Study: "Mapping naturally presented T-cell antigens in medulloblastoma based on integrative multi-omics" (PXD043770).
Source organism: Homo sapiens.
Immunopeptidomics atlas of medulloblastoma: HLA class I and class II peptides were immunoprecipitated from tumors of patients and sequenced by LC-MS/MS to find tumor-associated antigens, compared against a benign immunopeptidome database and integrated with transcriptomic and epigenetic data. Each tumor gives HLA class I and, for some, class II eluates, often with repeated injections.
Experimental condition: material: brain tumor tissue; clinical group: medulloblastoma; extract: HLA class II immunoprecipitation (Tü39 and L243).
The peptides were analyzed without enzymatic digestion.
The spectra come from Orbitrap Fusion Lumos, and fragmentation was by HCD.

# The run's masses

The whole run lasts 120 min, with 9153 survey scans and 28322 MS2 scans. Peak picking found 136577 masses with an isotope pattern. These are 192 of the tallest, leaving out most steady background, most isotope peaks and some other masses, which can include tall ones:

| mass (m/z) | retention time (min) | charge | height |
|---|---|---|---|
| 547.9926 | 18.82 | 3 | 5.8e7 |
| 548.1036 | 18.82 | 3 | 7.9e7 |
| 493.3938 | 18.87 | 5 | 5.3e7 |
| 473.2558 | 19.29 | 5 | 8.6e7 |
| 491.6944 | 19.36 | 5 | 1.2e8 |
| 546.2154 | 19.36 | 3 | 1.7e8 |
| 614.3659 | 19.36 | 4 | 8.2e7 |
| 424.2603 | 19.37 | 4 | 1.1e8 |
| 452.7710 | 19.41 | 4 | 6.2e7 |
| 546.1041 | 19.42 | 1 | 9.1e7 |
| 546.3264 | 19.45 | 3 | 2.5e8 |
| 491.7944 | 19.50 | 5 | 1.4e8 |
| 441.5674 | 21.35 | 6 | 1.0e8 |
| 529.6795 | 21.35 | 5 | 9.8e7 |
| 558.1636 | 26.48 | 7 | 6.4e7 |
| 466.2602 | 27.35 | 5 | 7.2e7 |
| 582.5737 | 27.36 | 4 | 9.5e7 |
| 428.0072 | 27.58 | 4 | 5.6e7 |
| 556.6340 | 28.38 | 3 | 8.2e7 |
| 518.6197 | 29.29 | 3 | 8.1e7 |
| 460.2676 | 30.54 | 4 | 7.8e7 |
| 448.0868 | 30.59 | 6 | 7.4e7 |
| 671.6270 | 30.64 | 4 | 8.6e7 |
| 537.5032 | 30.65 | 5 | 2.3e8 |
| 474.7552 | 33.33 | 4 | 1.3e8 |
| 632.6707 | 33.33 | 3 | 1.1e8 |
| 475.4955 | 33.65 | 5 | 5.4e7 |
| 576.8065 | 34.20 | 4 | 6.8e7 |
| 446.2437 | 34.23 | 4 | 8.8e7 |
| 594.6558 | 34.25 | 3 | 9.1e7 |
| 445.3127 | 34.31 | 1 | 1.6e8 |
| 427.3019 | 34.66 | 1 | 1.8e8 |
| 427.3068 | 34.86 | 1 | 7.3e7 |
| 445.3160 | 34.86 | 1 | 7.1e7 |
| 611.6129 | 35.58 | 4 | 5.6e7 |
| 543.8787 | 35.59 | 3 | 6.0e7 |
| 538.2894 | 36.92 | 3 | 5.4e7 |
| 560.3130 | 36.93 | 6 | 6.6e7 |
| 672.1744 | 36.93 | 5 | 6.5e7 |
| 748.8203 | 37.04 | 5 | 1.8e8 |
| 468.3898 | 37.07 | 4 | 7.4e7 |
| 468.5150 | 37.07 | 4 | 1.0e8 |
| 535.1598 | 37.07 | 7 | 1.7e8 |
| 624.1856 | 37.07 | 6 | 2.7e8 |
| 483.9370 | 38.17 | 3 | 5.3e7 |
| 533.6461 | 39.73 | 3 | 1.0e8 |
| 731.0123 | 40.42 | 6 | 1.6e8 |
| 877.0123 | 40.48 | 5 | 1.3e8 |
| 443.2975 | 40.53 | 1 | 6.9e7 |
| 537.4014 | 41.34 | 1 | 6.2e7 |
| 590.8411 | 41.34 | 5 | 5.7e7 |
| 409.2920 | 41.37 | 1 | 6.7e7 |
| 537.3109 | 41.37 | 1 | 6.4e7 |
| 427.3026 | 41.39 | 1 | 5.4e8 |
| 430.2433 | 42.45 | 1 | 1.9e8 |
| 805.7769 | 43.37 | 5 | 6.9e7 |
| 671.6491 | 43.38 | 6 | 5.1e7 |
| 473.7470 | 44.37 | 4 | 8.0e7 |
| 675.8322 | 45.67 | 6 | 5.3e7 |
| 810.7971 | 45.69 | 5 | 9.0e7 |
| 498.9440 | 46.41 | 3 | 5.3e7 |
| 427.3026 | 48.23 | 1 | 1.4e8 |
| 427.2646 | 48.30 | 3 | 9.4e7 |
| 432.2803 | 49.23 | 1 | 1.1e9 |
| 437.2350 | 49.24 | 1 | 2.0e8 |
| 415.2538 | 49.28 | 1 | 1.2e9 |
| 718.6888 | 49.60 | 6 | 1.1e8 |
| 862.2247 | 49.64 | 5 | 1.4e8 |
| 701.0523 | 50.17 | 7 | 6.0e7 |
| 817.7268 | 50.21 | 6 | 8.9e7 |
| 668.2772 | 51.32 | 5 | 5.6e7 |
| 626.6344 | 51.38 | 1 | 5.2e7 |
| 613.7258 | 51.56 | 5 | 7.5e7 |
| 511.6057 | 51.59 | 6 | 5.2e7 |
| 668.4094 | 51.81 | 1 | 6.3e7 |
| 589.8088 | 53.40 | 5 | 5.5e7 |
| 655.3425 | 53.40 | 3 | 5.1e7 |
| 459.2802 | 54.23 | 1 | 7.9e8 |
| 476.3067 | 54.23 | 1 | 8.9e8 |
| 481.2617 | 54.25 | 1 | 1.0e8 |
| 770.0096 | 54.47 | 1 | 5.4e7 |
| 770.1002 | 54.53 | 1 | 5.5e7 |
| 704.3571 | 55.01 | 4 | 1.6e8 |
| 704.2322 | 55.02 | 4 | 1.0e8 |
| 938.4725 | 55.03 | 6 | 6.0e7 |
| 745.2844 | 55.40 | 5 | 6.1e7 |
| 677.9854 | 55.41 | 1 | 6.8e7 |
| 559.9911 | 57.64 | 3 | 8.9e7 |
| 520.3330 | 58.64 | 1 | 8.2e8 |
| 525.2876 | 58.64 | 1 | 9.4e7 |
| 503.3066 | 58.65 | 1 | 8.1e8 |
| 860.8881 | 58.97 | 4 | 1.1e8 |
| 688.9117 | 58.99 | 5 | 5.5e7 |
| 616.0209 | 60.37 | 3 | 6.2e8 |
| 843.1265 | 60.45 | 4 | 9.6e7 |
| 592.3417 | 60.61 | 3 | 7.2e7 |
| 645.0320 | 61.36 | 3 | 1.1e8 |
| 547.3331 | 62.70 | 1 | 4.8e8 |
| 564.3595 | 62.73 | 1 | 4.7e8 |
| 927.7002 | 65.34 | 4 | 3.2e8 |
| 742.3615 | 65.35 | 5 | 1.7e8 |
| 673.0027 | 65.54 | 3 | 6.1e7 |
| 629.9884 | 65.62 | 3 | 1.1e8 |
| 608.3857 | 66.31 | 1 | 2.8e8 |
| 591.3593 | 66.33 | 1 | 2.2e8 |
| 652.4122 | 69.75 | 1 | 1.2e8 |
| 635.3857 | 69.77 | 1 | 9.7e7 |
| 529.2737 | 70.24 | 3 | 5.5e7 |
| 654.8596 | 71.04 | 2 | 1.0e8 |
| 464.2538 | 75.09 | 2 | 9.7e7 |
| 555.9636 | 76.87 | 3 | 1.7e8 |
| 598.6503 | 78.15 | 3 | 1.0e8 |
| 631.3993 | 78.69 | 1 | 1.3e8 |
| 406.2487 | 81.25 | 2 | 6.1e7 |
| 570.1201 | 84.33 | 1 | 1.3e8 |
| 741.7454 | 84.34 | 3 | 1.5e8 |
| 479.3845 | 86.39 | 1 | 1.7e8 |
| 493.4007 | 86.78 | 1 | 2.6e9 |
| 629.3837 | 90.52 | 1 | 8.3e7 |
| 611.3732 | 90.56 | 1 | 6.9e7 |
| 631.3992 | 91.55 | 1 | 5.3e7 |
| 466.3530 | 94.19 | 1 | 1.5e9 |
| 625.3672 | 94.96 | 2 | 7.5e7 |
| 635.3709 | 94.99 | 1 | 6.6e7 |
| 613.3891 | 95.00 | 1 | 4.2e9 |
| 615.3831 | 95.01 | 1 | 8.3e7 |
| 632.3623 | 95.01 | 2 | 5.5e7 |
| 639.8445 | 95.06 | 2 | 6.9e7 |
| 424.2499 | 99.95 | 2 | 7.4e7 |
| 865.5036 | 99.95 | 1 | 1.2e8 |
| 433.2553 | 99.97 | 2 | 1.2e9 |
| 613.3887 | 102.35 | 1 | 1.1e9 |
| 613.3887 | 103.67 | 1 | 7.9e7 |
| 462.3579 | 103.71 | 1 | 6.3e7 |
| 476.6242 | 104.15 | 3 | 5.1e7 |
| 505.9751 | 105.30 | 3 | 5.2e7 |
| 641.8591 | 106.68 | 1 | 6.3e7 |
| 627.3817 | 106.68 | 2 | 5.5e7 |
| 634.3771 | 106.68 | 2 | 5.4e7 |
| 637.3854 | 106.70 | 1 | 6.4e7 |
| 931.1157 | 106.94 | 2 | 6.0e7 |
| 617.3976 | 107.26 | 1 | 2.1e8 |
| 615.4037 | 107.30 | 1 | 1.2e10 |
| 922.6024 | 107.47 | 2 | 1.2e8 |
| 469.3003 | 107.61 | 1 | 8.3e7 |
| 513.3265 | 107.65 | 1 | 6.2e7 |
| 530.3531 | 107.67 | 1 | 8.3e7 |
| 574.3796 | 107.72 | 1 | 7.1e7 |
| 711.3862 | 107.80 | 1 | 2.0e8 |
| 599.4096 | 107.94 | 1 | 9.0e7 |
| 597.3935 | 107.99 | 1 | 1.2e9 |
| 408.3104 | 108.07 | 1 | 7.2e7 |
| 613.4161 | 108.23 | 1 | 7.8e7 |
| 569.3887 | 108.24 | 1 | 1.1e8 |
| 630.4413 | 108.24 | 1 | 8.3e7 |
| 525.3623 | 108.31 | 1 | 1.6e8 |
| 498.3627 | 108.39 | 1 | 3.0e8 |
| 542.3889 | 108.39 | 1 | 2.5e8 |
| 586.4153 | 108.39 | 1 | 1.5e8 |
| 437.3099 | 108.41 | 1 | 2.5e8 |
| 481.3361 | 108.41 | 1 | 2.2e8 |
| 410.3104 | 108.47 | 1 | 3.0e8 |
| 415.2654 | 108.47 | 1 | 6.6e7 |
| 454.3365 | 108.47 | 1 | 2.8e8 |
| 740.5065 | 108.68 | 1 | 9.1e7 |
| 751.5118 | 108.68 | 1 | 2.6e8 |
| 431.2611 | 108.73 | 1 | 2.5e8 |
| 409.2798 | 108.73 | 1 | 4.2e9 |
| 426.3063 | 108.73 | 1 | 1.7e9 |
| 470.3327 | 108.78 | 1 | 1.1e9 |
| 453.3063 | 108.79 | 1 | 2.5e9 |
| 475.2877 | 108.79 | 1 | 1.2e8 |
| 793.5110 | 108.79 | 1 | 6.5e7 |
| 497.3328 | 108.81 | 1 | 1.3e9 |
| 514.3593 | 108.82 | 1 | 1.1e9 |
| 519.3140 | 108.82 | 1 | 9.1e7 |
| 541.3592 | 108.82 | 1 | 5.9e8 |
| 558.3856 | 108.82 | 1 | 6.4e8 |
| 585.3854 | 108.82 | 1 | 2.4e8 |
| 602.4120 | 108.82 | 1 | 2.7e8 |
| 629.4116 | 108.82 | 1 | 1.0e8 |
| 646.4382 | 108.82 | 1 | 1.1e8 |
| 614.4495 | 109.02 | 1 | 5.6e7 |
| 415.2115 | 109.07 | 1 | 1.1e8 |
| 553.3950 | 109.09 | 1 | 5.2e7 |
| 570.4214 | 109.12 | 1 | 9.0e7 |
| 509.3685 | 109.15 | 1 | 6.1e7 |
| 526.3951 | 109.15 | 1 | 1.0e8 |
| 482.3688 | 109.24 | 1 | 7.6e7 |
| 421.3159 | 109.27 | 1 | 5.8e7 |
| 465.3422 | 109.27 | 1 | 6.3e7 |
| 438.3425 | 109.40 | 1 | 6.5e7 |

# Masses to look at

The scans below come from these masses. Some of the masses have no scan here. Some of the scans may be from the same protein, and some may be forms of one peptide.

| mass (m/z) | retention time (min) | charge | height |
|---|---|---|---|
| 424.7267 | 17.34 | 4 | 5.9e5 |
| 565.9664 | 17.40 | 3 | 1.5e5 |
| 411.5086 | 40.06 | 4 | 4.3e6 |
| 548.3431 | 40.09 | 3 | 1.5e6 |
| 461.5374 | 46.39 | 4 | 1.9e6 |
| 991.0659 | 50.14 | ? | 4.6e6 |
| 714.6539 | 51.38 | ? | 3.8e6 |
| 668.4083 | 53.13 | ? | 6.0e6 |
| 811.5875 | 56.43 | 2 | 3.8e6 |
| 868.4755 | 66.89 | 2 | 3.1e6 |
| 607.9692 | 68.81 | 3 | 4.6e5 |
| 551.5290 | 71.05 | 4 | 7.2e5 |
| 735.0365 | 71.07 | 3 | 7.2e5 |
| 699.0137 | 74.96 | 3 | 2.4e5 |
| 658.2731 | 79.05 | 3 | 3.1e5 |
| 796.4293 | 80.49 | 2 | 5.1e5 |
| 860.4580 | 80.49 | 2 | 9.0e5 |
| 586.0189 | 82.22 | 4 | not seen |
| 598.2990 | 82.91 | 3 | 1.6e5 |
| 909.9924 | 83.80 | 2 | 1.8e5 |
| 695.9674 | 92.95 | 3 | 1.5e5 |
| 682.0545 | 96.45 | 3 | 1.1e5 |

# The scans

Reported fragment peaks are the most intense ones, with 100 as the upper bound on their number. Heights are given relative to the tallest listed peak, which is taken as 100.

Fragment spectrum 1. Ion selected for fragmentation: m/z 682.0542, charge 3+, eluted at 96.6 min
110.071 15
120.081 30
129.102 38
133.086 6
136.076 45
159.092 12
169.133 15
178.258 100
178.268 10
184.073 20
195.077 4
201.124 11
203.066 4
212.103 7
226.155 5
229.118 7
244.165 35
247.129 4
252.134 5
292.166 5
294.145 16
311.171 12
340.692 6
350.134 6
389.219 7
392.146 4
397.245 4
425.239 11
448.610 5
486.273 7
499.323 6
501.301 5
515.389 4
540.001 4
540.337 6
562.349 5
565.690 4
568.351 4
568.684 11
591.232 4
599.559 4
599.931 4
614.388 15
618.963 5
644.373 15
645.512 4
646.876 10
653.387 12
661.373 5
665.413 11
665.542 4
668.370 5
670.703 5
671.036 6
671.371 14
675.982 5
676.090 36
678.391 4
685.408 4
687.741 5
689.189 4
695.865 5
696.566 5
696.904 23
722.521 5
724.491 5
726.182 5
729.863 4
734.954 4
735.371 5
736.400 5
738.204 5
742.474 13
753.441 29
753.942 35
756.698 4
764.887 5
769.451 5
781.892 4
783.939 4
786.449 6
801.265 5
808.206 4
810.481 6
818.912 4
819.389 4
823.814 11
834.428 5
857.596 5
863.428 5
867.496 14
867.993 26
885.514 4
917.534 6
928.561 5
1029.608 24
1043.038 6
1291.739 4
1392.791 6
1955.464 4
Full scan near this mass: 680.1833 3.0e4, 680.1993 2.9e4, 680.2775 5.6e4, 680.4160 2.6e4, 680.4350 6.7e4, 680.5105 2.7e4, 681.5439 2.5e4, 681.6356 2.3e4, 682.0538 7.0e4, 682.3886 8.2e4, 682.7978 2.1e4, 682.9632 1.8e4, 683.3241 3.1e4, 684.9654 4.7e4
Assigned peaks: 129.102: y(1)-H2O, 136.076: immonium Y, 159.092: immonium W, 195.077: b(2)-NH3, 212.103: b(2), 226.155: y(2)-H2O, 244.165: y(2), 294.145: b(3)-NH3, 311.171: b(3), 397.245: y(4)-NH3, 425.239: int. PVDI, 501.301: y(5), 614.388: y(6), 696.904: y(12)++, 742.474: y(7), 753.441: y(13)++, 753.942: y(13)++ 13C, 867.496: y(15)++, 867.993: y(15)++ 13C, 928.561: y(8), 1029.608: y(9), 1291.739: y(11), 1392.791: y(12)
Proposed sequence: NPVDILTYVTWKLSGLPK
Conf.: near certain, 99%
Close rivals: none close
Protein: L-lactate dehydrogenase B chain (LDHB, P07195)

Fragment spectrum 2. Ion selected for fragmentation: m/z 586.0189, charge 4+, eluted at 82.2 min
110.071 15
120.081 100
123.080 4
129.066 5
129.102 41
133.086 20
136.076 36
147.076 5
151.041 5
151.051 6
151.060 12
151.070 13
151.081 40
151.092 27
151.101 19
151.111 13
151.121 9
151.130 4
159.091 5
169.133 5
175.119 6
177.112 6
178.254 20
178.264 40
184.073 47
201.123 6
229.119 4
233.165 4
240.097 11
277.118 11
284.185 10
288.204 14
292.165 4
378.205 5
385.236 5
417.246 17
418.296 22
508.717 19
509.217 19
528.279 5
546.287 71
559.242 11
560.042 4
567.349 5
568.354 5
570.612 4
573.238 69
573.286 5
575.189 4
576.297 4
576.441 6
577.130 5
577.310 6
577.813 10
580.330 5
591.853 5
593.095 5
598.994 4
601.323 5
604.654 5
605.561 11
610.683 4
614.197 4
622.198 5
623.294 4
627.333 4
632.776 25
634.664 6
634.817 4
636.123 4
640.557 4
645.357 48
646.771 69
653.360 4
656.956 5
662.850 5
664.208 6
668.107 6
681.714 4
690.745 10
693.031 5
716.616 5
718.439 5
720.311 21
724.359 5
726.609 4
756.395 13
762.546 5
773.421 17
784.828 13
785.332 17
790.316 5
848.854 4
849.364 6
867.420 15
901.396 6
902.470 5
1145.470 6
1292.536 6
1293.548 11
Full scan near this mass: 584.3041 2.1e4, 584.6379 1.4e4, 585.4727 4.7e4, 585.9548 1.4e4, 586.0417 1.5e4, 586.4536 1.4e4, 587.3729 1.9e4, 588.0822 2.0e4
Assigned peaks: 110.071: immonium H, 120.081: immonium F, 175.119: y(1), 201.123: int. VE-CO, 229.119: int. VE, 277.118: int. EF, 288.204: y(2), 378.205: y(6)-H2O++, 417.246: y(3), 508.717: b(8)++, 509.217: b(8)++ 13C, 528.279: y(4)-H2O, 546.287: y(4), 573.238: b(9)++, 623.294: b(5), 645.357: y(5), 646.771: b(10)++, 720.311: b(11)++, 756.395: y(6)-NH3, 773.421: y(6), 784.828: b(12)++, 785.332: b(12)++ 13C, 848.854: b(13)++, 901.396: b(7), 1145.470: b(9), 1292.536: b(10)
Proposed sequence: VDRDHFMDEFFEQVEEIR
Conf.: near certain, 99%
Close rivals: none close
Protein: Syntaxin-1B (STX1B, P61266)

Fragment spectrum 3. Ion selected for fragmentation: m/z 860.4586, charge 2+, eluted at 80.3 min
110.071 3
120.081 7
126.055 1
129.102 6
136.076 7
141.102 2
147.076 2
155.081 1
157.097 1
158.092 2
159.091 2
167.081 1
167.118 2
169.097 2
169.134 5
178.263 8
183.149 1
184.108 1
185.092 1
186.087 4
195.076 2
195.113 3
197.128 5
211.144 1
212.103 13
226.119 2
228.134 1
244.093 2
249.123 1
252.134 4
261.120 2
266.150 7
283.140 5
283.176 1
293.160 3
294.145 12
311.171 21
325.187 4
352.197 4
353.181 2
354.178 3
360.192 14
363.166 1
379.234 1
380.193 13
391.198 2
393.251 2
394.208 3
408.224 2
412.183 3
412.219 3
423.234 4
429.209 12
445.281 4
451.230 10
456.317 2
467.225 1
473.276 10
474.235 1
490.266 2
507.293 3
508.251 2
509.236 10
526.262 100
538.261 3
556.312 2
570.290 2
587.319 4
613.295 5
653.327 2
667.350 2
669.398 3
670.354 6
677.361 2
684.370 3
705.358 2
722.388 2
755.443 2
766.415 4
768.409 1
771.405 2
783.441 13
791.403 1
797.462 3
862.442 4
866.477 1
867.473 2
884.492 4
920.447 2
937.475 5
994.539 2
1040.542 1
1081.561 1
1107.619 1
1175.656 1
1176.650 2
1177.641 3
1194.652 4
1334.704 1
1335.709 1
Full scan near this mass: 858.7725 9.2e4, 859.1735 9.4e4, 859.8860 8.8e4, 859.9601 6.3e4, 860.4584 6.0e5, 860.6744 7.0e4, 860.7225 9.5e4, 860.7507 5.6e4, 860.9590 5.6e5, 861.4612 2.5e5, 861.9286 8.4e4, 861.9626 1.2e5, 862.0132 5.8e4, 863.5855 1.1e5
Assigned peaks: 136.076: immonium Y, 141.102: int. PA-CO, 147.076: y(2), 157.097: int. SP-CO, 158.092: int. AN-CO, 167.081: int. SP-H2O, 167.118: int. PP-CO, 169.097: int. PA, 169.134: int. PV-CO, 183.149: int. IP-CO, 184.108: a(2), 185.092: int. SP, 186.087: int. AN, 195.076: b(2)-NH3, 195.113: int. PP, 197.128: int. PV, 211.144: int. IP, 212.103: b(2), 228.134: int. NL, 244.093: y(3)-NH3, 261.120: y(3), 266.150: int. PPA, 283.140: int. PAN, 283.176: a(3), 293.160: b(3)-H2O, 294.145: b(3)-NH3, 311.171: b(3), 325.187: int. IPN, 353.181: int. SPPA, 354.178: int. PANA, 360.192: int. PVY, 380.193: int. PPAN, 391.198: b(4)-NH3, 393.251: int. PVPV, 408.224: b(4), 412.183: y(5)-NH3, 412.219: int. PNLS, 429.209: y(5), 451.230: int. PPANA, 473.276: int. PVYI, 490.266: b(5)-NH3, 507.293: b(5), 509.236: y(6)-NH3, 526.262: y(6), 556.312: int. PVPVY, 613.295: y(7), 653.327: b(6)-NH3, 669.398: int. PVPVYI, 670.354: b(6), 684.370: int. PVYIPN, 755.443: a(7), 766.415: b(7)-NH3, 783.441: b(7), 920.447: y(10)-NH3, 937.475: y(10), 994.539: b(9), 1107.619: b(10), 1176.650: b(11)-H2O, 1194.652: b(11)
Proposed sequence: NPVPVYIPNLSPPANAG
Conf.: near certain, 99%
Close rivals: none close
Protein: Zinc finger protein 532 (ZNF532, Q9HCE3)

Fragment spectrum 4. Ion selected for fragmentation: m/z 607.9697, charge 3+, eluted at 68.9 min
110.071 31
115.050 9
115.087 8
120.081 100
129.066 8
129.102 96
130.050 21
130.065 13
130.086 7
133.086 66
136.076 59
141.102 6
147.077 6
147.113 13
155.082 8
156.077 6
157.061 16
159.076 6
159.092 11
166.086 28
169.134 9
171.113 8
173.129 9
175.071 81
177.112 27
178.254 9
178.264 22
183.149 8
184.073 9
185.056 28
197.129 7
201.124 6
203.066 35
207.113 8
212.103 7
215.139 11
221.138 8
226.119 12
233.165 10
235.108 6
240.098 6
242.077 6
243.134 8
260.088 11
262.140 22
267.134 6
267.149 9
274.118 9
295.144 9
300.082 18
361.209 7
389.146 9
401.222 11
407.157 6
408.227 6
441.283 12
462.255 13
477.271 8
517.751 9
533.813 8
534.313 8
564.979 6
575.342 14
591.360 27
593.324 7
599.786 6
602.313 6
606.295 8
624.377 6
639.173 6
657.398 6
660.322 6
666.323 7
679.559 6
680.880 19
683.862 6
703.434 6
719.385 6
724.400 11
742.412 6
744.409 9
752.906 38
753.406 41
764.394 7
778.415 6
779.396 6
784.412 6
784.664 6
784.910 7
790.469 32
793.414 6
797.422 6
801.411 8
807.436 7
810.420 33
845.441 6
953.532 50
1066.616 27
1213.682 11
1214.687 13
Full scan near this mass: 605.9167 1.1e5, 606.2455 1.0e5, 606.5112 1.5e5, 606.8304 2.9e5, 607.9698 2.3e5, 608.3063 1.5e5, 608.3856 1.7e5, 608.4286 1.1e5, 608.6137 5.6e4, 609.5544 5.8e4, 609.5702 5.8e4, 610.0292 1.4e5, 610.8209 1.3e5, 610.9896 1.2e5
Assigned peaks: 120.081: immonium F, 129.102: y(1)-H2O, 130.086: y(1)-NH3, 136.076: immonium Y, 147.113: y(1), 173.129: int. TV-CO, 175.071: a(2), 185.056: b(2)-H2O, 197.129: int. LT-H2O, 201.124: int. TV, 203.066: b(2), 207.113: int. SF-CO, 215.139: int. LT, 235.108: int. SF, 242.077: int. SDG-H2O, 260.088: int. SDG, 262.140: y(2), 267.149: int. FF-CO, 295.144: int. FF, 300.082: b(3)-H2O, 361.209: y(3), 407.157: int. DGSF, 408.227: int. FFL, 462.255: y(4), 477.271: y(8)++, 533.813: y(9)++, 534.313: y(9)++ 13C, 575.342: y(5), 680.880: y(11)++, 703.434: y(6), 724.400: y(12)++, 752.906: y(13)++, 753.406: y(13)++ 13C, 790.469: y(7), 801.411: y(14)-H2O++, 810.420: y(14)++, 953.532: y(8), 1066.616: y(9), 1213.682: y(10), 1214.687: y(10) 13C
Proposed sequence: DSDGSFFLYSKLTVDK
Conf.: near certain, 99%
Close rivals: none close
Protein: Immunoglobulin gamma-1 heavy chain (P0DOX5) (or a close relative)

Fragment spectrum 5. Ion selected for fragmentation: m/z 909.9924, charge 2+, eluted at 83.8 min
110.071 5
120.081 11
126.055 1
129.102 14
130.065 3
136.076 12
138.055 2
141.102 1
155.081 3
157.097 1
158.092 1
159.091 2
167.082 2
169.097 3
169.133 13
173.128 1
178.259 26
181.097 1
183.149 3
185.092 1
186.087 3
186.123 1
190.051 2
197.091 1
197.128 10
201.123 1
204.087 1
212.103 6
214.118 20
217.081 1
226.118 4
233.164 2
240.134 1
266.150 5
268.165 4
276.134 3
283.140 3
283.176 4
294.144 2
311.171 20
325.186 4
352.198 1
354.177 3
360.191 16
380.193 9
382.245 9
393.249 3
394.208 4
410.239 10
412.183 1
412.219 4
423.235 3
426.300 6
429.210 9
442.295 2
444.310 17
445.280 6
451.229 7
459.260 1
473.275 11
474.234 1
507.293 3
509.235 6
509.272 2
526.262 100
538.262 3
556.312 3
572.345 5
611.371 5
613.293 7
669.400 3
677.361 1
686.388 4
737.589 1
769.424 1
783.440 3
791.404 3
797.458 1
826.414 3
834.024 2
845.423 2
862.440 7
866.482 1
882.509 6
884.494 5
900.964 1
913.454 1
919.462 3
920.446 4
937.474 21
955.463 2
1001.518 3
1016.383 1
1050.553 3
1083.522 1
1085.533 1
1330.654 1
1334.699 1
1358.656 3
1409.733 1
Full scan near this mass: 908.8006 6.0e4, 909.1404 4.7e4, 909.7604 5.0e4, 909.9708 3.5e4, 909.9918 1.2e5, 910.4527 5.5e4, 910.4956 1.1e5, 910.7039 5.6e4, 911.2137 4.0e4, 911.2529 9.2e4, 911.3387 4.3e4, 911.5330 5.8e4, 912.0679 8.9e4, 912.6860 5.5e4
Against scan 3, the neutral mass is about 99.07 Da heavier. The peaks in common include scan 3's y(5), y(6), y(7) and y(10). Shifted by that mass: that scan's b(2) to 311.171 (b(3) here), b(3) to 410.239 (b(4) here), b(4) to 507.293 (b(5) here), b(6) to 769.424 (b(7) here), b(7) to 882.509 (b(8) here).
Assigned peaks: 136.076: immonium Y, 141.102: int. PA-CO, 157.097: int. SP-CO, 158.092: int. AN-CO, 167.082: int. SP-H2O, 169.097: int. PA, 169.133: int. PV-CO, 173.128: int. LS-CO, 185.092: int. SP, 186.087: int. AN, 186.123: a(2), 197.091: b(2)-NH3, 197.128: int. PV, 201.123: int. LS, 212.103: int. NP, 214.118: b(2), 266.150: int. PPA, 283.140: int. PAN, 283.176: a(3), 294.144: b(3)-NH3, 311.171: b(3), 325.186: int. IPN, 354.177: int. PANA, 360.191: int. PVY, 380.193: int. PPAN, 382.245: a(4), 393.249: int. PVPV, 410.239: b(4), 412.183: y(5)-NH3, 412.219: int. PNLS, 429.210: y(5), 451.229: int. PPANA, 459.260: int. VPVY, 473.275: int. PVYI, 507.293: b(5), 509.235: y(6)-NH3, 509.272: int. PNLSP, 526.262: y(6), 556.312: int. PVPVY, 613.293: y(7), 669.400: int. PVPVYI, 769.424: b(7), 882.509: b(8), 919.462: y(10)-H2O, 920.446: y(10)-NH3, 937.474: y(10), 1050.553: y(11), 1409.733: y(14)
Proposed sequence: VNPVPVYIPNLSPPANAG
Conf.: near certain, 99%
Close rivals: none close
Protein: Zinc finger protein 532 (ZNF532, Q9HCE3)

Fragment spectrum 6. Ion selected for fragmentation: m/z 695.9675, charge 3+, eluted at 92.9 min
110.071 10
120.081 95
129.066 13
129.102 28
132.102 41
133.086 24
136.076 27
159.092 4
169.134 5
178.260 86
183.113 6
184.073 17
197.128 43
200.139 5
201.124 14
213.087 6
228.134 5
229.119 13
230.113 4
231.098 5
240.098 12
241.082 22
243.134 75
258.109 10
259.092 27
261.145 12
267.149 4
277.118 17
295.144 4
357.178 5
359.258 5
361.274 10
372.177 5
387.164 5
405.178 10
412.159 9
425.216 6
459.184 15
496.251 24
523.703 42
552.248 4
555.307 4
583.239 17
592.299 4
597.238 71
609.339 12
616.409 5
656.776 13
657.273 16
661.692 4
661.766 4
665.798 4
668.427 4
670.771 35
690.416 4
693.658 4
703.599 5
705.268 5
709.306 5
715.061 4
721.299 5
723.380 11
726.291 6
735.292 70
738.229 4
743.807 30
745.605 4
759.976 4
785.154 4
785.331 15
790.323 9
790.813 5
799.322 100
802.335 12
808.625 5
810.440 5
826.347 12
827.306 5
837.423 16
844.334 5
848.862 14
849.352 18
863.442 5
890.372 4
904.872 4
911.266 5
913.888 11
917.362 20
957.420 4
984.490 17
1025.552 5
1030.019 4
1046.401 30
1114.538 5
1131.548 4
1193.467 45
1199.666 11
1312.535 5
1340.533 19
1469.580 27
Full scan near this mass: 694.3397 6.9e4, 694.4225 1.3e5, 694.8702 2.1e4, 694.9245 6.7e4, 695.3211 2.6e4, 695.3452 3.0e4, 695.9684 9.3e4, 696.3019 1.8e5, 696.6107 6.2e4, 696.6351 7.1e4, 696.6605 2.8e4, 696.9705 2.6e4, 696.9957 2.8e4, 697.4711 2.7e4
Assigned peaks: 110.071: immonium H, 120.081: immonium F, 132.102: y(1), 200.139: int. QV-CO, 201.124: int. VE-CO, 228.134: int. QV, 229.119: int. VE, 230.113: int. EQ-CO, 231.098: int. EE-CO, 240.098: int. EQ-H2O, 241.082: int. EE-H2O, 243.134: y(2)-H2O, 258.109: int. EQ, 259.092: int. EE, 261.145: y(2), 267.149: int. FF-CO, 277.118: int. EF, 295.144: int. FF, 357.178: int. EQV, 372.177: y(3)-H2O, 387.164: b(3), 405.178: int. FEQ, 459.184: b(7)++, 523.703: b(8)++, 552.248: int. FFEQ, 597.238: b(9)++, 661.766: b(10)-H2O++, 670.771: b(10)++, 726.291: b(11)-H2O++, 735.292: b(11)++, 790.323: b(12)-H2O++, 790.813: b(12)-NH3++, 799.322: b(12)++, 802.335: b(6), 848.862: b(13)++, 904.872: b(14)-NH3++, 917.362: b(7), 1046.401: b(8), 1193.467: b(9), 1312.535: a(10), 1340.533: b(10), 1469.580: b(11)
Proposed sequence: DRDHFMDEFFEQVEEI
Conf.: near certain, 99%
Close rivals: none close
Protein: Syntaxin-1B (STX1B, P61266)

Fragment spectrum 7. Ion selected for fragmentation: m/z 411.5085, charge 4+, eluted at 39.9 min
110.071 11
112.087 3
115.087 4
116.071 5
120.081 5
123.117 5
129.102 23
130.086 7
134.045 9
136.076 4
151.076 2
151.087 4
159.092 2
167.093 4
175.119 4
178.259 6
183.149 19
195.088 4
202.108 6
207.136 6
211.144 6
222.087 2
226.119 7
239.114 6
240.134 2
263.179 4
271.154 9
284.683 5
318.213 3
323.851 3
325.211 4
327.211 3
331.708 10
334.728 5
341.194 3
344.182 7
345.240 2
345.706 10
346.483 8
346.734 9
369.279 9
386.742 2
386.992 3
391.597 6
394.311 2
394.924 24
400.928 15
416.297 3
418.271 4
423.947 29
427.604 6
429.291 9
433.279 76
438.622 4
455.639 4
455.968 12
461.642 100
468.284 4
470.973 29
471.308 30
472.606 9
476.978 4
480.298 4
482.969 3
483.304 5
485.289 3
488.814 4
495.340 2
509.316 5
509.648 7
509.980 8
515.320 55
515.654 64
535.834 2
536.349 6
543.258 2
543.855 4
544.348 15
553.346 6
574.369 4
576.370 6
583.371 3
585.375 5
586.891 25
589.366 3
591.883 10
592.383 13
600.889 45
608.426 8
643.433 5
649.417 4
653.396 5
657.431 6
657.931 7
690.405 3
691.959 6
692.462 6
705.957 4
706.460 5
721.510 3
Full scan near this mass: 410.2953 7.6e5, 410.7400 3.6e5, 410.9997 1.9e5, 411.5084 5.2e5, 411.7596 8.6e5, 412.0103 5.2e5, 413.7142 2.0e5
Assigned peaks: 110.071: immonium H, 112.087: immonium R-NH3, 341.194: b(3), 345.706: b(6)++, 400.928: b(10)+++, 433.279: b(11)+++, 470.973: b(12)+++, 471.308: b(12)+++ 13C, 480.298: b(8)++, 495.340: int. RKLP, 509.316: b(13)+++, 509.648: b(13)+++ 13C, 509.980: b(13)+++ 13C2, 535.834: b(9)-NH3++, 544.348: b(9)++, 553.346: b(5), 591.883: b(10)-H2O++, 592.383: b(10)-H2O++ 13C, 600.889: b(10)++, 649.417: b(11)++, 690.405: b(6), 705.957: b(12)++, 706.460: b(12)++ 13C
Proposed sequence: PSRVIHIRKLPIDV
Conf.: near certain, 99%
Close rivals: none close
Protein: Polypyrimidine tract-binding protein 1 (PTBP1, P26599)

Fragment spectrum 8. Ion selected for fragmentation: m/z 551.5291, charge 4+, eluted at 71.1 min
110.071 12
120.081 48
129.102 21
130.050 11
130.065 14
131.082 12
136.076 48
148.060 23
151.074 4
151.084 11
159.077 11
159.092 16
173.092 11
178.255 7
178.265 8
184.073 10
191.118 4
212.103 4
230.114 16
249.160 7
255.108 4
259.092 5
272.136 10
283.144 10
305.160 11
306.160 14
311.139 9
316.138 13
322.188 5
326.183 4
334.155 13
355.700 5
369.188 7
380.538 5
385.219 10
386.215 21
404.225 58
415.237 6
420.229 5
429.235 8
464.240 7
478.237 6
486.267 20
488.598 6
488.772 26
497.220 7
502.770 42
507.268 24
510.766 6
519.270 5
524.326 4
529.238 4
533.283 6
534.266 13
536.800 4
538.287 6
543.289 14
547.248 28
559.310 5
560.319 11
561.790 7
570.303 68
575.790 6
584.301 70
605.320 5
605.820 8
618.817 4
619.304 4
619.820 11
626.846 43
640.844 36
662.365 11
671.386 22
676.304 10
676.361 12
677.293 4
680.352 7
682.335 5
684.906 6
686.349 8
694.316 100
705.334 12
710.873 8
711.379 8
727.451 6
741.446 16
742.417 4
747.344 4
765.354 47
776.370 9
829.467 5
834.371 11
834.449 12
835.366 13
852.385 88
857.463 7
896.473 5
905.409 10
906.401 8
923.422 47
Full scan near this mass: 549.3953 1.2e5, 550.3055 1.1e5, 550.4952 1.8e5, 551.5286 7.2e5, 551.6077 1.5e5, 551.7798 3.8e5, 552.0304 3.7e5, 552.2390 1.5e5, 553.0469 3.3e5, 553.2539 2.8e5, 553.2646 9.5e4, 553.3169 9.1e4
Assigned peaks: 120.081: immonium F, 130.050: y(1)-H2O, 131.082: int. TG-CO, 136.076: immonium Y, 148.060: y(1), 159.077: int. TG, 159.092: immonium W, 212.103: int. ASA-H2O, 230.114: int. ASA, 255.108: b(2)-NH3, 259.092: y(2)-H2O, 272.136: b(2), 283.144: int. FY-CO, 306.160: int. WF-CO, 311.139: int. FY, 334.155: int. WF, 385.219: b(3), 420.229: b(7)-H2O++, 429.235: b(7)++, 486.267: b(4), 497.220: int. WFY, 502.770: b(8)++, 519.270: int. GKWF, 529.238: y(4)-H2O, 543.289: b(5), 547.248: y(4), 575.790: b(9)-NH3++, 584.301: b(9)++, 640.844: b(10)++, 671.386: b(6), 676.304: y(5)-H2O, 676.361: b(11)++, 677.293: y(5)-NH3, 694.316: y(5), 710.873: b(12)-H2O++, 711.379: b(12)-H2O++ 13C, 747.344: y(6)-H2O, 765.354: y(6), 829.467: a(7), 834.371: y(7)-H2O, 835.366: y(7)-NH3, 852.385: y(7), 857.463: b(7), 905.409: y(8)-H2O, 906.401: y(8)-NH3, 923.422: y(8)
Proposed sequence: DRITGKWFYIASAFRNEE
Conf.: near certain, 99%
Close rivals: none close
Protein: Alpha-1-acid glycoprotein 1 (ORM1, P02763) (or a close relative)

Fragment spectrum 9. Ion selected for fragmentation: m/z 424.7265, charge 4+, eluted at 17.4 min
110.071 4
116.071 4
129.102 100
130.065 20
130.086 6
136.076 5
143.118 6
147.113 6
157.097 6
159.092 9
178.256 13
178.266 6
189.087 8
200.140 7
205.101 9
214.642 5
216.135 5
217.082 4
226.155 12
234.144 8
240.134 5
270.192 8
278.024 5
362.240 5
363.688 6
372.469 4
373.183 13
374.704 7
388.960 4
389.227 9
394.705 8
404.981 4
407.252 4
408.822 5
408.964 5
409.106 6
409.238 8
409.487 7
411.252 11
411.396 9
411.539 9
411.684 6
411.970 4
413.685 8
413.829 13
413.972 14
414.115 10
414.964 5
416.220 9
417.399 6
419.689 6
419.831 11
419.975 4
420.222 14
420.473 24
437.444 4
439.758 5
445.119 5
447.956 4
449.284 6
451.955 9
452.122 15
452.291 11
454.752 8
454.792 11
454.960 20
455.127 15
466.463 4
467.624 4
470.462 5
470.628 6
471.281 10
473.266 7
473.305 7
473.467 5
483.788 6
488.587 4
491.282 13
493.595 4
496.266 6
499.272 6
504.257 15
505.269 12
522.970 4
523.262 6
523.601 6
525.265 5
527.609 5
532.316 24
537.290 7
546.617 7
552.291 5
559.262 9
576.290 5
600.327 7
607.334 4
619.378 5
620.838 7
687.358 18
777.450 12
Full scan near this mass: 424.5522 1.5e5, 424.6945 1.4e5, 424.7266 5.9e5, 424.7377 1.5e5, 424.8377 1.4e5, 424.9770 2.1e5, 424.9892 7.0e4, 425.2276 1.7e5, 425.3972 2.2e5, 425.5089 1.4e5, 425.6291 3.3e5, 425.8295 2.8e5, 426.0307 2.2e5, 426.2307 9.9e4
Assigned peaks: 129.102: y(1)-H2O, 130.086: y(1)-NH3, 147.113: y(1), 159.092: immonium W, 189.087: a(2), 216.135: y(2)-H2O, 217.082: b(2), 234.144: y(2), 362.240: y(3), 373.183: b(3), 389.227: y(7)++, 394.705: b(6)++, 420.222: parent-H2O++++, 420.473: parent-NH3++++, 454.752: y(8)++, 471.281: int. RWK, 491.282: y(4), 496.266: y(9)-H2O++, 505.269: y(9)++, 559.262: b(4), 600.327: int. ERWK, 619.378: y(5), 687.358: b(5), 777.450: y(7)
Proposed sequence: SERWKTMSAKEKSK
Conf.: near certain, 99%
Close rivals: none close
Protein: High mobility group protein B2 (HMGB2, P26583)

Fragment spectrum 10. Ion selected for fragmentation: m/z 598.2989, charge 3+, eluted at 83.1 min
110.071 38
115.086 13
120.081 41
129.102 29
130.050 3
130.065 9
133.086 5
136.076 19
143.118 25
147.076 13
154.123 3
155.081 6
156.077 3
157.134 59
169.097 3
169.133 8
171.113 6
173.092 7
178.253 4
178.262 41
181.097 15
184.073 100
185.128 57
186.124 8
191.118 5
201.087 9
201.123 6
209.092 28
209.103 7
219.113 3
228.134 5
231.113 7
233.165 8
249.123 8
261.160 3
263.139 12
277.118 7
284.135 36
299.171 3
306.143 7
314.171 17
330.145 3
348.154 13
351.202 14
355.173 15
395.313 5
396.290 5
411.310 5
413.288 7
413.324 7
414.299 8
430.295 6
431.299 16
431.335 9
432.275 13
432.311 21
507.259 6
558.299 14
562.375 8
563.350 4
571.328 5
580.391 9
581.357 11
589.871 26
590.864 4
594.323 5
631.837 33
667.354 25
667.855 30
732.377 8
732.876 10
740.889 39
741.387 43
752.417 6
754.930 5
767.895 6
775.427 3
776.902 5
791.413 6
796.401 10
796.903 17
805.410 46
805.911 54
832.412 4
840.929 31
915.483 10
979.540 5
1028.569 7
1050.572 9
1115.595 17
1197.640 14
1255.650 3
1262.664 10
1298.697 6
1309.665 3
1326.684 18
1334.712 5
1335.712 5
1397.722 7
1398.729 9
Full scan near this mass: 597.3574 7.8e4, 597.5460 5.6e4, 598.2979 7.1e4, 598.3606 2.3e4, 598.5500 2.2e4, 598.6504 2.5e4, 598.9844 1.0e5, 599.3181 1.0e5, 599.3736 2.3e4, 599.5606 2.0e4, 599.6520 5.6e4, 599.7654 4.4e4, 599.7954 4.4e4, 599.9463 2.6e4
Assigned peaks: nothing assigned
Proposed sequence: none found
Part of the spectrum fits: LAEFAFSLYRQLAHQ (3+), giving 147.076: y(1), 185.128: b(2), 284.135: y(2), 314.171: b(3), 355.173: y(3), 752.417: y(6), 915.483: y(7), 1028.569: y(8), 1115.595: y(9), 1262.664: y(10), 1326.684: b(11)

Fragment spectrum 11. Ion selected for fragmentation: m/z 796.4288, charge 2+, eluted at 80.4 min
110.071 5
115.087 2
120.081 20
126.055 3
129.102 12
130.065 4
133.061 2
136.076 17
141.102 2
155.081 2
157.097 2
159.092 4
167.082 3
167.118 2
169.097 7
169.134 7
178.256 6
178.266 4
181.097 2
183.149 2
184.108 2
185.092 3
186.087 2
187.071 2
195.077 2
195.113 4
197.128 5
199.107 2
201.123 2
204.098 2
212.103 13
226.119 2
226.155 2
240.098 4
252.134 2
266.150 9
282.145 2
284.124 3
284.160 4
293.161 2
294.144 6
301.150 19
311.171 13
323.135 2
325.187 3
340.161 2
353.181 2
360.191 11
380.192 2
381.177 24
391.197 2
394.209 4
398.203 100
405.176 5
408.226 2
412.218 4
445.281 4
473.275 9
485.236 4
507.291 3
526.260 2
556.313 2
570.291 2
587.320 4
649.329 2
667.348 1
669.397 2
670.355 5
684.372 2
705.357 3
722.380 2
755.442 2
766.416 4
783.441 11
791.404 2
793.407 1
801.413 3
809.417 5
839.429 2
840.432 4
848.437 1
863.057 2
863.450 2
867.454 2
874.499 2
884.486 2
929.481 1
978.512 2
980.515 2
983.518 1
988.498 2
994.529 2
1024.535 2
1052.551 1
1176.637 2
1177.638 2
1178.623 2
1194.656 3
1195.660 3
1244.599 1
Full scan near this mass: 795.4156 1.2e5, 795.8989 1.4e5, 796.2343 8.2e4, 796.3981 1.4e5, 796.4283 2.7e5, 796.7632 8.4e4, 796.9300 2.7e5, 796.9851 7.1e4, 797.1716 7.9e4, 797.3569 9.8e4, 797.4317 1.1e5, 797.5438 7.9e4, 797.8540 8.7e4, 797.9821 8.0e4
Compared with scan 3, the neutral mass is about 128.06 Da lighter. The peaks in common include scan 3's b(2), b(3), b(4), b(5), b(6), b(7), b(9) and b(11). Shifted by that mass: that scan's y(3) to 133.061 (y(1) here), y(5) to 301.150 (y(3) here), y(6) to 398.203 (y(4) here), y(7) to 485.236 (y(5) here), y(10) to 809.417 (y(8) here).
Assigned peaks: 133.061: y(1), 136.076: immonium Y, 141.102: int. PA-CO, 157.097: int. SP-CO, 167.082: int. SP-H2O, 167.118: int. PP-CO, 169.097: int. PA, 169.134: int. PV-CO, 184.108: a(2), 185.092: int. SP, 186.087: y(2)-H2O, 187.071: y(2)-NH3, 195.077: b(2)-NH3, 195.113: int. PP, 197.128: int. PV, 201.123: int. LS, 204.098: y(2), 212.103: b(2), 266.150: int. PPA, 282.145: int. SPP, 284.124: y(3)-NH3, 293.161: b(3)-H2O, 294.144: b(3)-NH3, 301.150: y(3), 311.171: b(3), 325.187: int. IPN, 353.181: int. SPPA, 360.191: int. PVY, 380.192: y(4)-H2O, 381.177: y(4)-NH3, 391.197: b(4)-NH3, 398.203: y(4), 408.226: b(4), 412.218: int. PNLS, 473.275: int. PVYI, 485.236: y(5), 507.291: b(5), 556.313: int. PVPVY, 669.397: int. PVPVYI, 670.355: b(6), 684.372: int. PVYIPN, 755.442: a(7), 766.416: b(7)-NH3, 783.441: b(7), 791.404: y(8)-H2O, 809.417: y(8), 994.529: b(9), 1176.637: b(11)-H2O, 1177.638: b(11)-H2O 13C, 1194.656: b(11), 1195.660: b(11) 13C
Proposed sequence: NPVPVYIPNLSPPAN
Conf.: near certain, 99%
Close rivals: none close
Protein: Zinc finger protein 532 (ZNF532, Q9HCE3)

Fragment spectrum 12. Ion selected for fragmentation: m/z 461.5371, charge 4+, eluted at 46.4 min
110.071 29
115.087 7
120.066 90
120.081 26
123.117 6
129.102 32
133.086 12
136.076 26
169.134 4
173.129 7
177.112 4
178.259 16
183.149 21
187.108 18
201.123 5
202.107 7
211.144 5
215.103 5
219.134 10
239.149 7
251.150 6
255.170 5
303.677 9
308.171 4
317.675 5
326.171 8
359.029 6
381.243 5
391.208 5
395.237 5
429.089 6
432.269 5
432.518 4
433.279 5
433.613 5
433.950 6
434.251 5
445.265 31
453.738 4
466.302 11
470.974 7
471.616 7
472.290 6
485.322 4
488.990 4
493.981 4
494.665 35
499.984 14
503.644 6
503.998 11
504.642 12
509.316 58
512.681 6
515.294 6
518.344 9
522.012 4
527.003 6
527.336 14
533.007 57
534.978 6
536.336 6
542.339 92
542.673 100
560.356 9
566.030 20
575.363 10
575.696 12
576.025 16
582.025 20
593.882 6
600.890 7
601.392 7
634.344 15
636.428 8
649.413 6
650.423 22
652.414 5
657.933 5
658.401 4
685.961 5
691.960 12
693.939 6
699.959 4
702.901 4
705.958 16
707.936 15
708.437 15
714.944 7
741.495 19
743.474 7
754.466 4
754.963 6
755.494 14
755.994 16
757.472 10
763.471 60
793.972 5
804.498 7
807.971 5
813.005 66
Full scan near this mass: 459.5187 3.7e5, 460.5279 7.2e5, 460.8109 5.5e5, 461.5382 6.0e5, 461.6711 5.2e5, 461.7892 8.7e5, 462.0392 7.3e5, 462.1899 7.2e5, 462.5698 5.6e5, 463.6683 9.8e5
Assigned peaks: 110.071: immonium H, 120.066: y(1), 169.134: a(2), 201.123: y(2)-H2O, 219.134: y(2), 326.171: int. PID, 395.237: b(7)++, 433.950: b(11)+++, 466.302: b(12)+++, 503.998: b(13)+++, 542.339: b(14)+++, 542.673: b(14)+++ 13C, 575.363: b(15)+++, 575.696: b(15)+++ 13C, 582.025: y(15)+++, 593.882: b(10)++, 650.423: b(11)++, 652.414: b(6), 755.494: b(13)++, 755.994: b(13)++ 13C, 804.498: b(14)-NH3++, 813.005: b(14)++
Proposed sequence: VPSRVIHIRKLPIDVT
Conf.: near certain, 99%
Close rivals: none close
Protein: Polypyrimidine tract-binding protein 1 (PTBP1, P26599)

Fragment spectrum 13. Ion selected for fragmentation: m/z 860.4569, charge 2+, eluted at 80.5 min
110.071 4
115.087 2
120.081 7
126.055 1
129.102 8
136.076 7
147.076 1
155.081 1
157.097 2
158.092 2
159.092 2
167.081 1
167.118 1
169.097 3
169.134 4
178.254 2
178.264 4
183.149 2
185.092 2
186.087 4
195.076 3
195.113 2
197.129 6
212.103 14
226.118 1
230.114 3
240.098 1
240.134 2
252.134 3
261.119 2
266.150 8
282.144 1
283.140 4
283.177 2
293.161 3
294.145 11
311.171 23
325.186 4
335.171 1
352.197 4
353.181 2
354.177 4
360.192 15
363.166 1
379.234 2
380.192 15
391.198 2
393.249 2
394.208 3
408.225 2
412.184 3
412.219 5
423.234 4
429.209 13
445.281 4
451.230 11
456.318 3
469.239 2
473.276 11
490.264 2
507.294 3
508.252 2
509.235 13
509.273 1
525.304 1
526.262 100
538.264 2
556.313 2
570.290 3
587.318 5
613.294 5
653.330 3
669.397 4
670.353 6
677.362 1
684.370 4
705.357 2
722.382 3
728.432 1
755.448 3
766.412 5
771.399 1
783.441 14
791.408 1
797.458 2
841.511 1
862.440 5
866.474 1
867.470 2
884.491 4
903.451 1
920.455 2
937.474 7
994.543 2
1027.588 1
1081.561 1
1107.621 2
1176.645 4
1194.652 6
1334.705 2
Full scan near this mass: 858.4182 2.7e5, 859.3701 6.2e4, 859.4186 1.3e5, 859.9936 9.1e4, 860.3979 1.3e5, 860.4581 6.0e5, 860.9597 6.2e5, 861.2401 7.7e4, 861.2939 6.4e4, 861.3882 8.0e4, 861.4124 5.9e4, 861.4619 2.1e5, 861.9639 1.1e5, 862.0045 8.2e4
The same precursor as scan 3 and at about the same time. The peaks in common include scan 3's b(10), b(11), y(2), y(3), y(5), y(6), y(7) and y(10).
Assigned peaks: 136.076: immonium Y, 147.076: y(2), 157.097: int. SP-CO, 158.092: int. AN-CO, 167.081: int. SP-H2O, 167.118: int. PP-CO, 169.097: int. PA, 169.134: int. PV-CO, 185.092: int. SP, 186.087: int. AN, 195.076: b(2)-NH3, 195.113: int. PP, 197.129: int. PV, 212.103: b(2), 261.119: y(3), 266.150: int. PPA, 282.144: int. SPP, 283.140: int. PAN, 283.177: a(3), 293.161: b(3)-H2O, 294.145: b(3)-NH3, 311.171: b(3), 325.186: int. IPN, 353.181: int. SPPA, 354.177: int. PANA, 360.192: int. PVY, 380.192: int. PPAN, 391.198: b(4)-NH3, 393.249: int. PVPV, 408.225: b(4), 412.184: y(5)-NH3, 412.219: int. PNLS, 429.209: y(5), 451.230: int. PPANA, 473.276: int. PVYI, 490.264: b(5)-NH3, 507.294: b(5), 509.235: y(6)-NH3, 509.273: int. PNLSP, 526.262: y(6), 556.313: int. PVPVY, 613.294: y(7), 653.330: b(6)-NH3, 669.397: int. PVPVYI, 670.353: b(6), 684.370: int. PVYIPN, 755.448: a(7), 766.412: b(7)-NH3, 783.441: b(7), 920.455: y(10)-NH3, 937.474: y(10), 994.543: b(9), 1107.621: b(10), 1176.645: b(11)-H2O, 1194.652: b(11)
Proposed sequence: NPVPVYIPNLSPPANAG
Conf.: near certain, 99%
Close rivals: none close
Protein: Zinc finger protein 532 (ZNF532, Q9HCE3)

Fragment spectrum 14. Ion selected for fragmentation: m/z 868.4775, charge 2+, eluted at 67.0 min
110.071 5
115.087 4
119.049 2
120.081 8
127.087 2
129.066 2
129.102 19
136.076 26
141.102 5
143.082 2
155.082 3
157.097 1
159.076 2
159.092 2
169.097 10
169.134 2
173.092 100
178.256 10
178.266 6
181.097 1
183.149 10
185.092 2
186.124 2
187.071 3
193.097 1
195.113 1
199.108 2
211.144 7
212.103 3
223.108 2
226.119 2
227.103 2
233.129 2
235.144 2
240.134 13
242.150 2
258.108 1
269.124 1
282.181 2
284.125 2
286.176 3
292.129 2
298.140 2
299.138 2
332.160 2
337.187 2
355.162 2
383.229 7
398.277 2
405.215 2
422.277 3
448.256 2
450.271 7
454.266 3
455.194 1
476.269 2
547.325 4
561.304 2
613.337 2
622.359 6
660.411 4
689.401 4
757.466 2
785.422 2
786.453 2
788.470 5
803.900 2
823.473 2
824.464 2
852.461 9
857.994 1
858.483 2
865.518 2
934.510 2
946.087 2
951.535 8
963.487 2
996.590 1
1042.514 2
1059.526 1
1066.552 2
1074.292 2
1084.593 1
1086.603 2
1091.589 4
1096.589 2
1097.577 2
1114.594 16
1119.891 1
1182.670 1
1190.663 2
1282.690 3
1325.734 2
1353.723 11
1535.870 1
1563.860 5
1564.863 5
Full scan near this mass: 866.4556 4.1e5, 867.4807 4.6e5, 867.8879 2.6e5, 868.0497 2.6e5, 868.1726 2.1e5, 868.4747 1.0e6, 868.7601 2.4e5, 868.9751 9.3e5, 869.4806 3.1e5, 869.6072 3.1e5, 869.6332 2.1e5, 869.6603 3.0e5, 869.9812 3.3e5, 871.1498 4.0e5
Assigned peaks: 115.087: int. AA-CO, 129.102: int. GV-CO, 136.076: immonium Y, 141.102: int. PA-CO, 143.082: int. AA, 155.082: y(2)-H2O, 157.097: int. GV, 169.097: int. PA, 173.092: y(2), 183.149: int. PL-CO, 186.124: int. KG, 211.144: int. PL, 235.144: a(2), 240.134: int. PAA, 242.150: int. IQ, 282.181: int. APL, 286.176: y(3), 292.129: int. QY, 332.160: int. YPA, 337.187: int. PAAP, 383.229: y(4), 398.277: int. KGVI, 405.215: int. IQY, 448.256: b(4), 450.271: int. PAAPL, 454.266: y(5), 455.194: int. QYY, 476.269: b(8)++, 547.325: b(5), 622.359: y(7), 660.411: b(6), 785.422: y(8), 788.470: b(7), 934.510: b(8)-NH3, 951.535: b(8), 1059.526: y(10)-NH3, 1086.603: a(9), 1096.589: b(9)-H2O, 1097.577: b(9)-NH3, 1114.594: b(9), 1282.690: b(11), 1325.734: a(12), 1353.723: b(12), 1535.870: a(14), 1563.860: b(14), 1564.863: b(14) 13C
Proposed sequence: YVKGVIQYYPAAPLPG
Conf.: near certain, 99%
Close rivals: none close
Protein: Galactokinase (GALK1, P51570)

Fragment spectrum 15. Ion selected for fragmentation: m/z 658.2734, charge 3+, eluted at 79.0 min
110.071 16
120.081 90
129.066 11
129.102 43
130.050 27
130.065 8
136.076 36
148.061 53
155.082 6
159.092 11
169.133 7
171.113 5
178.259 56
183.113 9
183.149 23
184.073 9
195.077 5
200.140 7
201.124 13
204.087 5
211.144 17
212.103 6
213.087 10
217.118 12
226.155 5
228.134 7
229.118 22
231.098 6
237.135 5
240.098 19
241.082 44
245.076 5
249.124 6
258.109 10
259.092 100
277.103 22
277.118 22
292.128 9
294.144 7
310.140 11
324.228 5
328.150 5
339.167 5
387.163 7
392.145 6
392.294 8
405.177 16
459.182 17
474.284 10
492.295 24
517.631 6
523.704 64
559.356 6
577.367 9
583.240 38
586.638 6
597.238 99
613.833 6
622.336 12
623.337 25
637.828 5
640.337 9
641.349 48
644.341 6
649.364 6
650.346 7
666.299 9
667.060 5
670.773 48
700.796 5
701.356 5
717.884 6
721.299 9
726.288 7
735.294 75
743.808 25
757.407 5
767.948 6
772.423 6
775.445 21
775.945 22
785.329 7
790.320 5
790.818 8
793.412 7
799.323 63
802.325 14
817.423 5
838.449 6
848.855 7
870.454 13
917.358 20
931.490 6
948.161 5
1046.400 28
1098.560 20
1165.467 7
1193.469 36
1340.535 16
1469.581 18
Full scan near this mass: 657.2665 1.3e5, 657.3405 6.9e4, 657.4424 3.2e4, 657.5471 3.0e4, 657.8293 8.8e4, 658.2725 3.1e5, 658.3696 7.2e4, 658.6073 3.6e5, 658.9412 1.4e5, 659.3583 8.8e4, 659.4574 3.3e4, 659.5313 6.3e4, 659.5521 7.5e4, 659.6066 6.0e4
Compared with scan 6, the neutral mass is about 113.08 Da lighter. Recurring here: scan 6's b(9), b(9)++, b(10), b(10)++, b(11), b(11)++, b(12)++ and b(13)++. Shifted by that mass: that scan's y(2) to 148.061 (y(1) here).
Assigned peaks: 110.071: immonium H, 120.081: immonium F, 130.050: y(1)-H2O, 148.061: y(1), 200.140: int. QV-CO, 201.124: int. VE-CO, 228.134: int. QV, 229.118: int. VE, 240.098: int. EQ-H2O, 245.076: int. DE, 249.124: int. EF-CO, 258.109: int. EQ, 259.092: y(2)-H2O, 277.103: y(2), 277.118: int. EF, 387.163: b(3), 392.145: int. DEF, 405.177: int. FEQ, 459.182: b(7)++, 523.704: b(8)++, 597.238: b(9)++, 670.773: b(10)++, 726.288: b(11)-H2O++, 735.294: b(11)++, 790.320: b(12)-H2O++, 790.818: b(12)-H2O++ 13C, 799.323: b(12)++, 802.325: b(6), 848.855: b(13)++, 917.358: b(7), 1046.400: b(8), 1165.467: a(9), 1193.469: b(9), 1340.535: b(10), 1469.581: b(11)
Proposed sequence: DRDHFMDEFFEQVEE
Conf.: near certain, 99%
Close rivals: none close
Protein: Syntaxin-1B (STX1B, P61266)

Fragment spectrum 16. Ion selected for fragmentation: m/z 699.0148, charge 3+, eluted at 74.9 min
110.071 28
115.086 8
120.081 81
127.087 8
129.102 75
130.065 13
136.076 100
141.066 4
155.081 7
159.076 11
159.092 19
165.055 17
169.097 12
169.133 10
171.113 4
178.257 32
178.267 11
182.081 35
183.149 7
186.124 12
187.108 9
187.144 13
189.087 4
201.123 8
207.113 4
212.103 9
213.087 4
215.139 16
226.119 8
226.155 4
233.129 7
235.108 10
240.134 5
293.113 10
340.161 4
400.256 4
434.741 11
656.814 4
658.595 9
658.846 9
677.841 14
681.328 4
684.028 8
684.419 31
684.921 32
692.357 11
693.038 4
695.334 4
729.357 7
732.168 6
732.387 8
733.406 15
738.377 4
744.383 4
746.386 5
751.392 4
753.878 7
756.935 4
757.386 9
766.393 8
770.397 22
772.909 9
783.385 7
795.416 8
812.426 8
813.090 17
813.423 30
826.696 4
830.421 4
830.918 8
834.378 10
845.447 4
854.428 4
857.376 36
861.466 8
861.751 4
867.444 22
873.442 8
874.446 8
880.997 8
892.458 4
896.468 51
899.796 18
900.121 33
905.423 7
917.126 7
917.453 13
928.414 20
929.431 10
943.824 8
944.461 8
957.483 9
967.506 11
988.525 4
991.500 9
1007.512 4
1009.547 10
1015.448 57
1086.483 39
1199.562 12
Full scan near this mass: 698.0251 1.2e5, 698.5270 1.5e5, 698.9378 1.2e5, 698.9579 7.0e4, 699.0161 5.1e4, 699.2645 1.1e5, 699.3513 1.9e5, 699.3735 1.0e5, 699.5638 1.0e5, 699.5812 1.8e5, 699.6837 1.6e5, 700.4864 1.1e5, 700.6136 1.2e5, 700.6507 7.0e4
Assigned peaks: 120.081: immonium F, 136.076: immonium Y, 159.092: immonium W, 182.081: y(1), 187.144: a(2), 215.139: b(2), 293.113: y(2)-H2O, 400.256: b(4), 733.406: b(6), 857.376: y(6), 896.468: b(7), 928.414: y(7), 957.483: b(16)++, 1009.547: b(8), 1015.448: y(8), 1086.483: y(9), 1199.562: y(10)
Proposed sequence: ITGKWFYIASAFRNEEY
Conf.: near certain, 99%
Close rivals: none close
Protein: Alpha-1-acid glycoprotein 1 (ORM1, P02763) (or a close relative)

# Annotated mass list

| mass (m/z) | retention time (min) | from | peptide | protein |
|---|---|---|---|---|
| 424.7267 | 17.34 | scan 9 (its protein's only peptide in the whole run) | SERWKTMSAKEKSK | HMGB2 (rests on one peptide) |
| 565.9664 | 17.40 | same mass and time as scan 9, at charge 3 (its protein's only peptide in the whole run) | SERWKTMSAKEKSK | HMGB2 (rests on one peptide) |
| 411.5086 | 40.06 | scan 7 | PSRVIHIRKLPIDV | PTBP1 |
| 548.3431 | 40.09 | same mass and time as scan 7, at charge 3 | PSRVIHIRKLPIDV | PTBP1 |
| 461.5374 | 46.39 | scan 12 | VPSRVIHIRKLPIDVT | PTBP1 |
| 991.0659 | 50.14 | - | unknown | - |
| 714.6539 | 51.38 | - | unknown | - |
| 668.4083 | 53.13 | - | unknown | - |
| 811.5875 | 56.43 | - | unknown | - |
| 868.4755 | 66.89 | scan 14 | YVKGVIQYYPAAPLPG | GALK1 |
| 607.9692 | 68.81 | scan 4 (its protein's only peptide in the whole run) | DSDGSFFLYSKLTVDK | Immunoglobulin gamma-1 heavy chain (P0DOX5) (or a close relative) (rests on one peptide) |
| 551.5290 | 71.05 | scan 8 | DRITGKWFYIASAFRNEE | ORM1 (or a close relative) |
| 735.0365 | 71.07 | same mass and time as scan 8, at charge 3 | DRITGKWFYIASAFRNEE | ORM1 (or a close relative) |
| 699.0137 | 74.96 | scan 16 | ITGKWFYIASAFRNEEY | ORM1 (or a close relative) |
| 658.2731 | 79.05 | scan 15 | DRDHFMDEFFEQVEE | STX1B |
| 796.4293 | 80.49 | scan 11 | NPVPVYIPNLSPPAN | ZNF532 |
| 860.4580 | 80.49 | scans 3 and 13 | NPVPVYIPNLSPPANAG | ZNF532 |
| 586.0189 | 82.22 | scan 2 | VDRDHFMDEFFEQVEEIR | STX1B |
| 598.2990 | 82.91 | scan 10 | unknown | - |
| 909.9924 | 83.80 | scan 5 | VNPVPVYIPNLSPPANAG | ZNF532 |
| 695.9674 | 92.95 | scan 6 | DRDHFMDEFFEQVEEI | STX1B |
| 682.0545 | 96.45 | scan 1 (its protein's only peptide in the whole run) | NPVDILTYVTWKLSGLPK | LDHB (rests on one peptide) |

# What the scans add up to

- Scans 2, 6 and 15: 3 peptides of Syntaxin-1B (STX1B, P61266). These scans cover residues 23-40 of its 288 residues.
- Scans 3, 5, 11 and 13: 3 peptides of Zinc finger protein 532 (ZNF532, Q9HCE3). These scans cover residues 591-608 of its 1301 residues.
- Scans 7 and 12: 2 peptides of Polypyrimidine tract-binding protein 1 (PTBP1, P26599). These scans cover residues 56-71 of its 557 residues.
- Scans 8 and 16: 2 peptides of Alpha-1-acid glycoprotein 1 (ORM1, P02763). These scans cover residues 37-55 of its 201 residues. Each could also come from a close relative.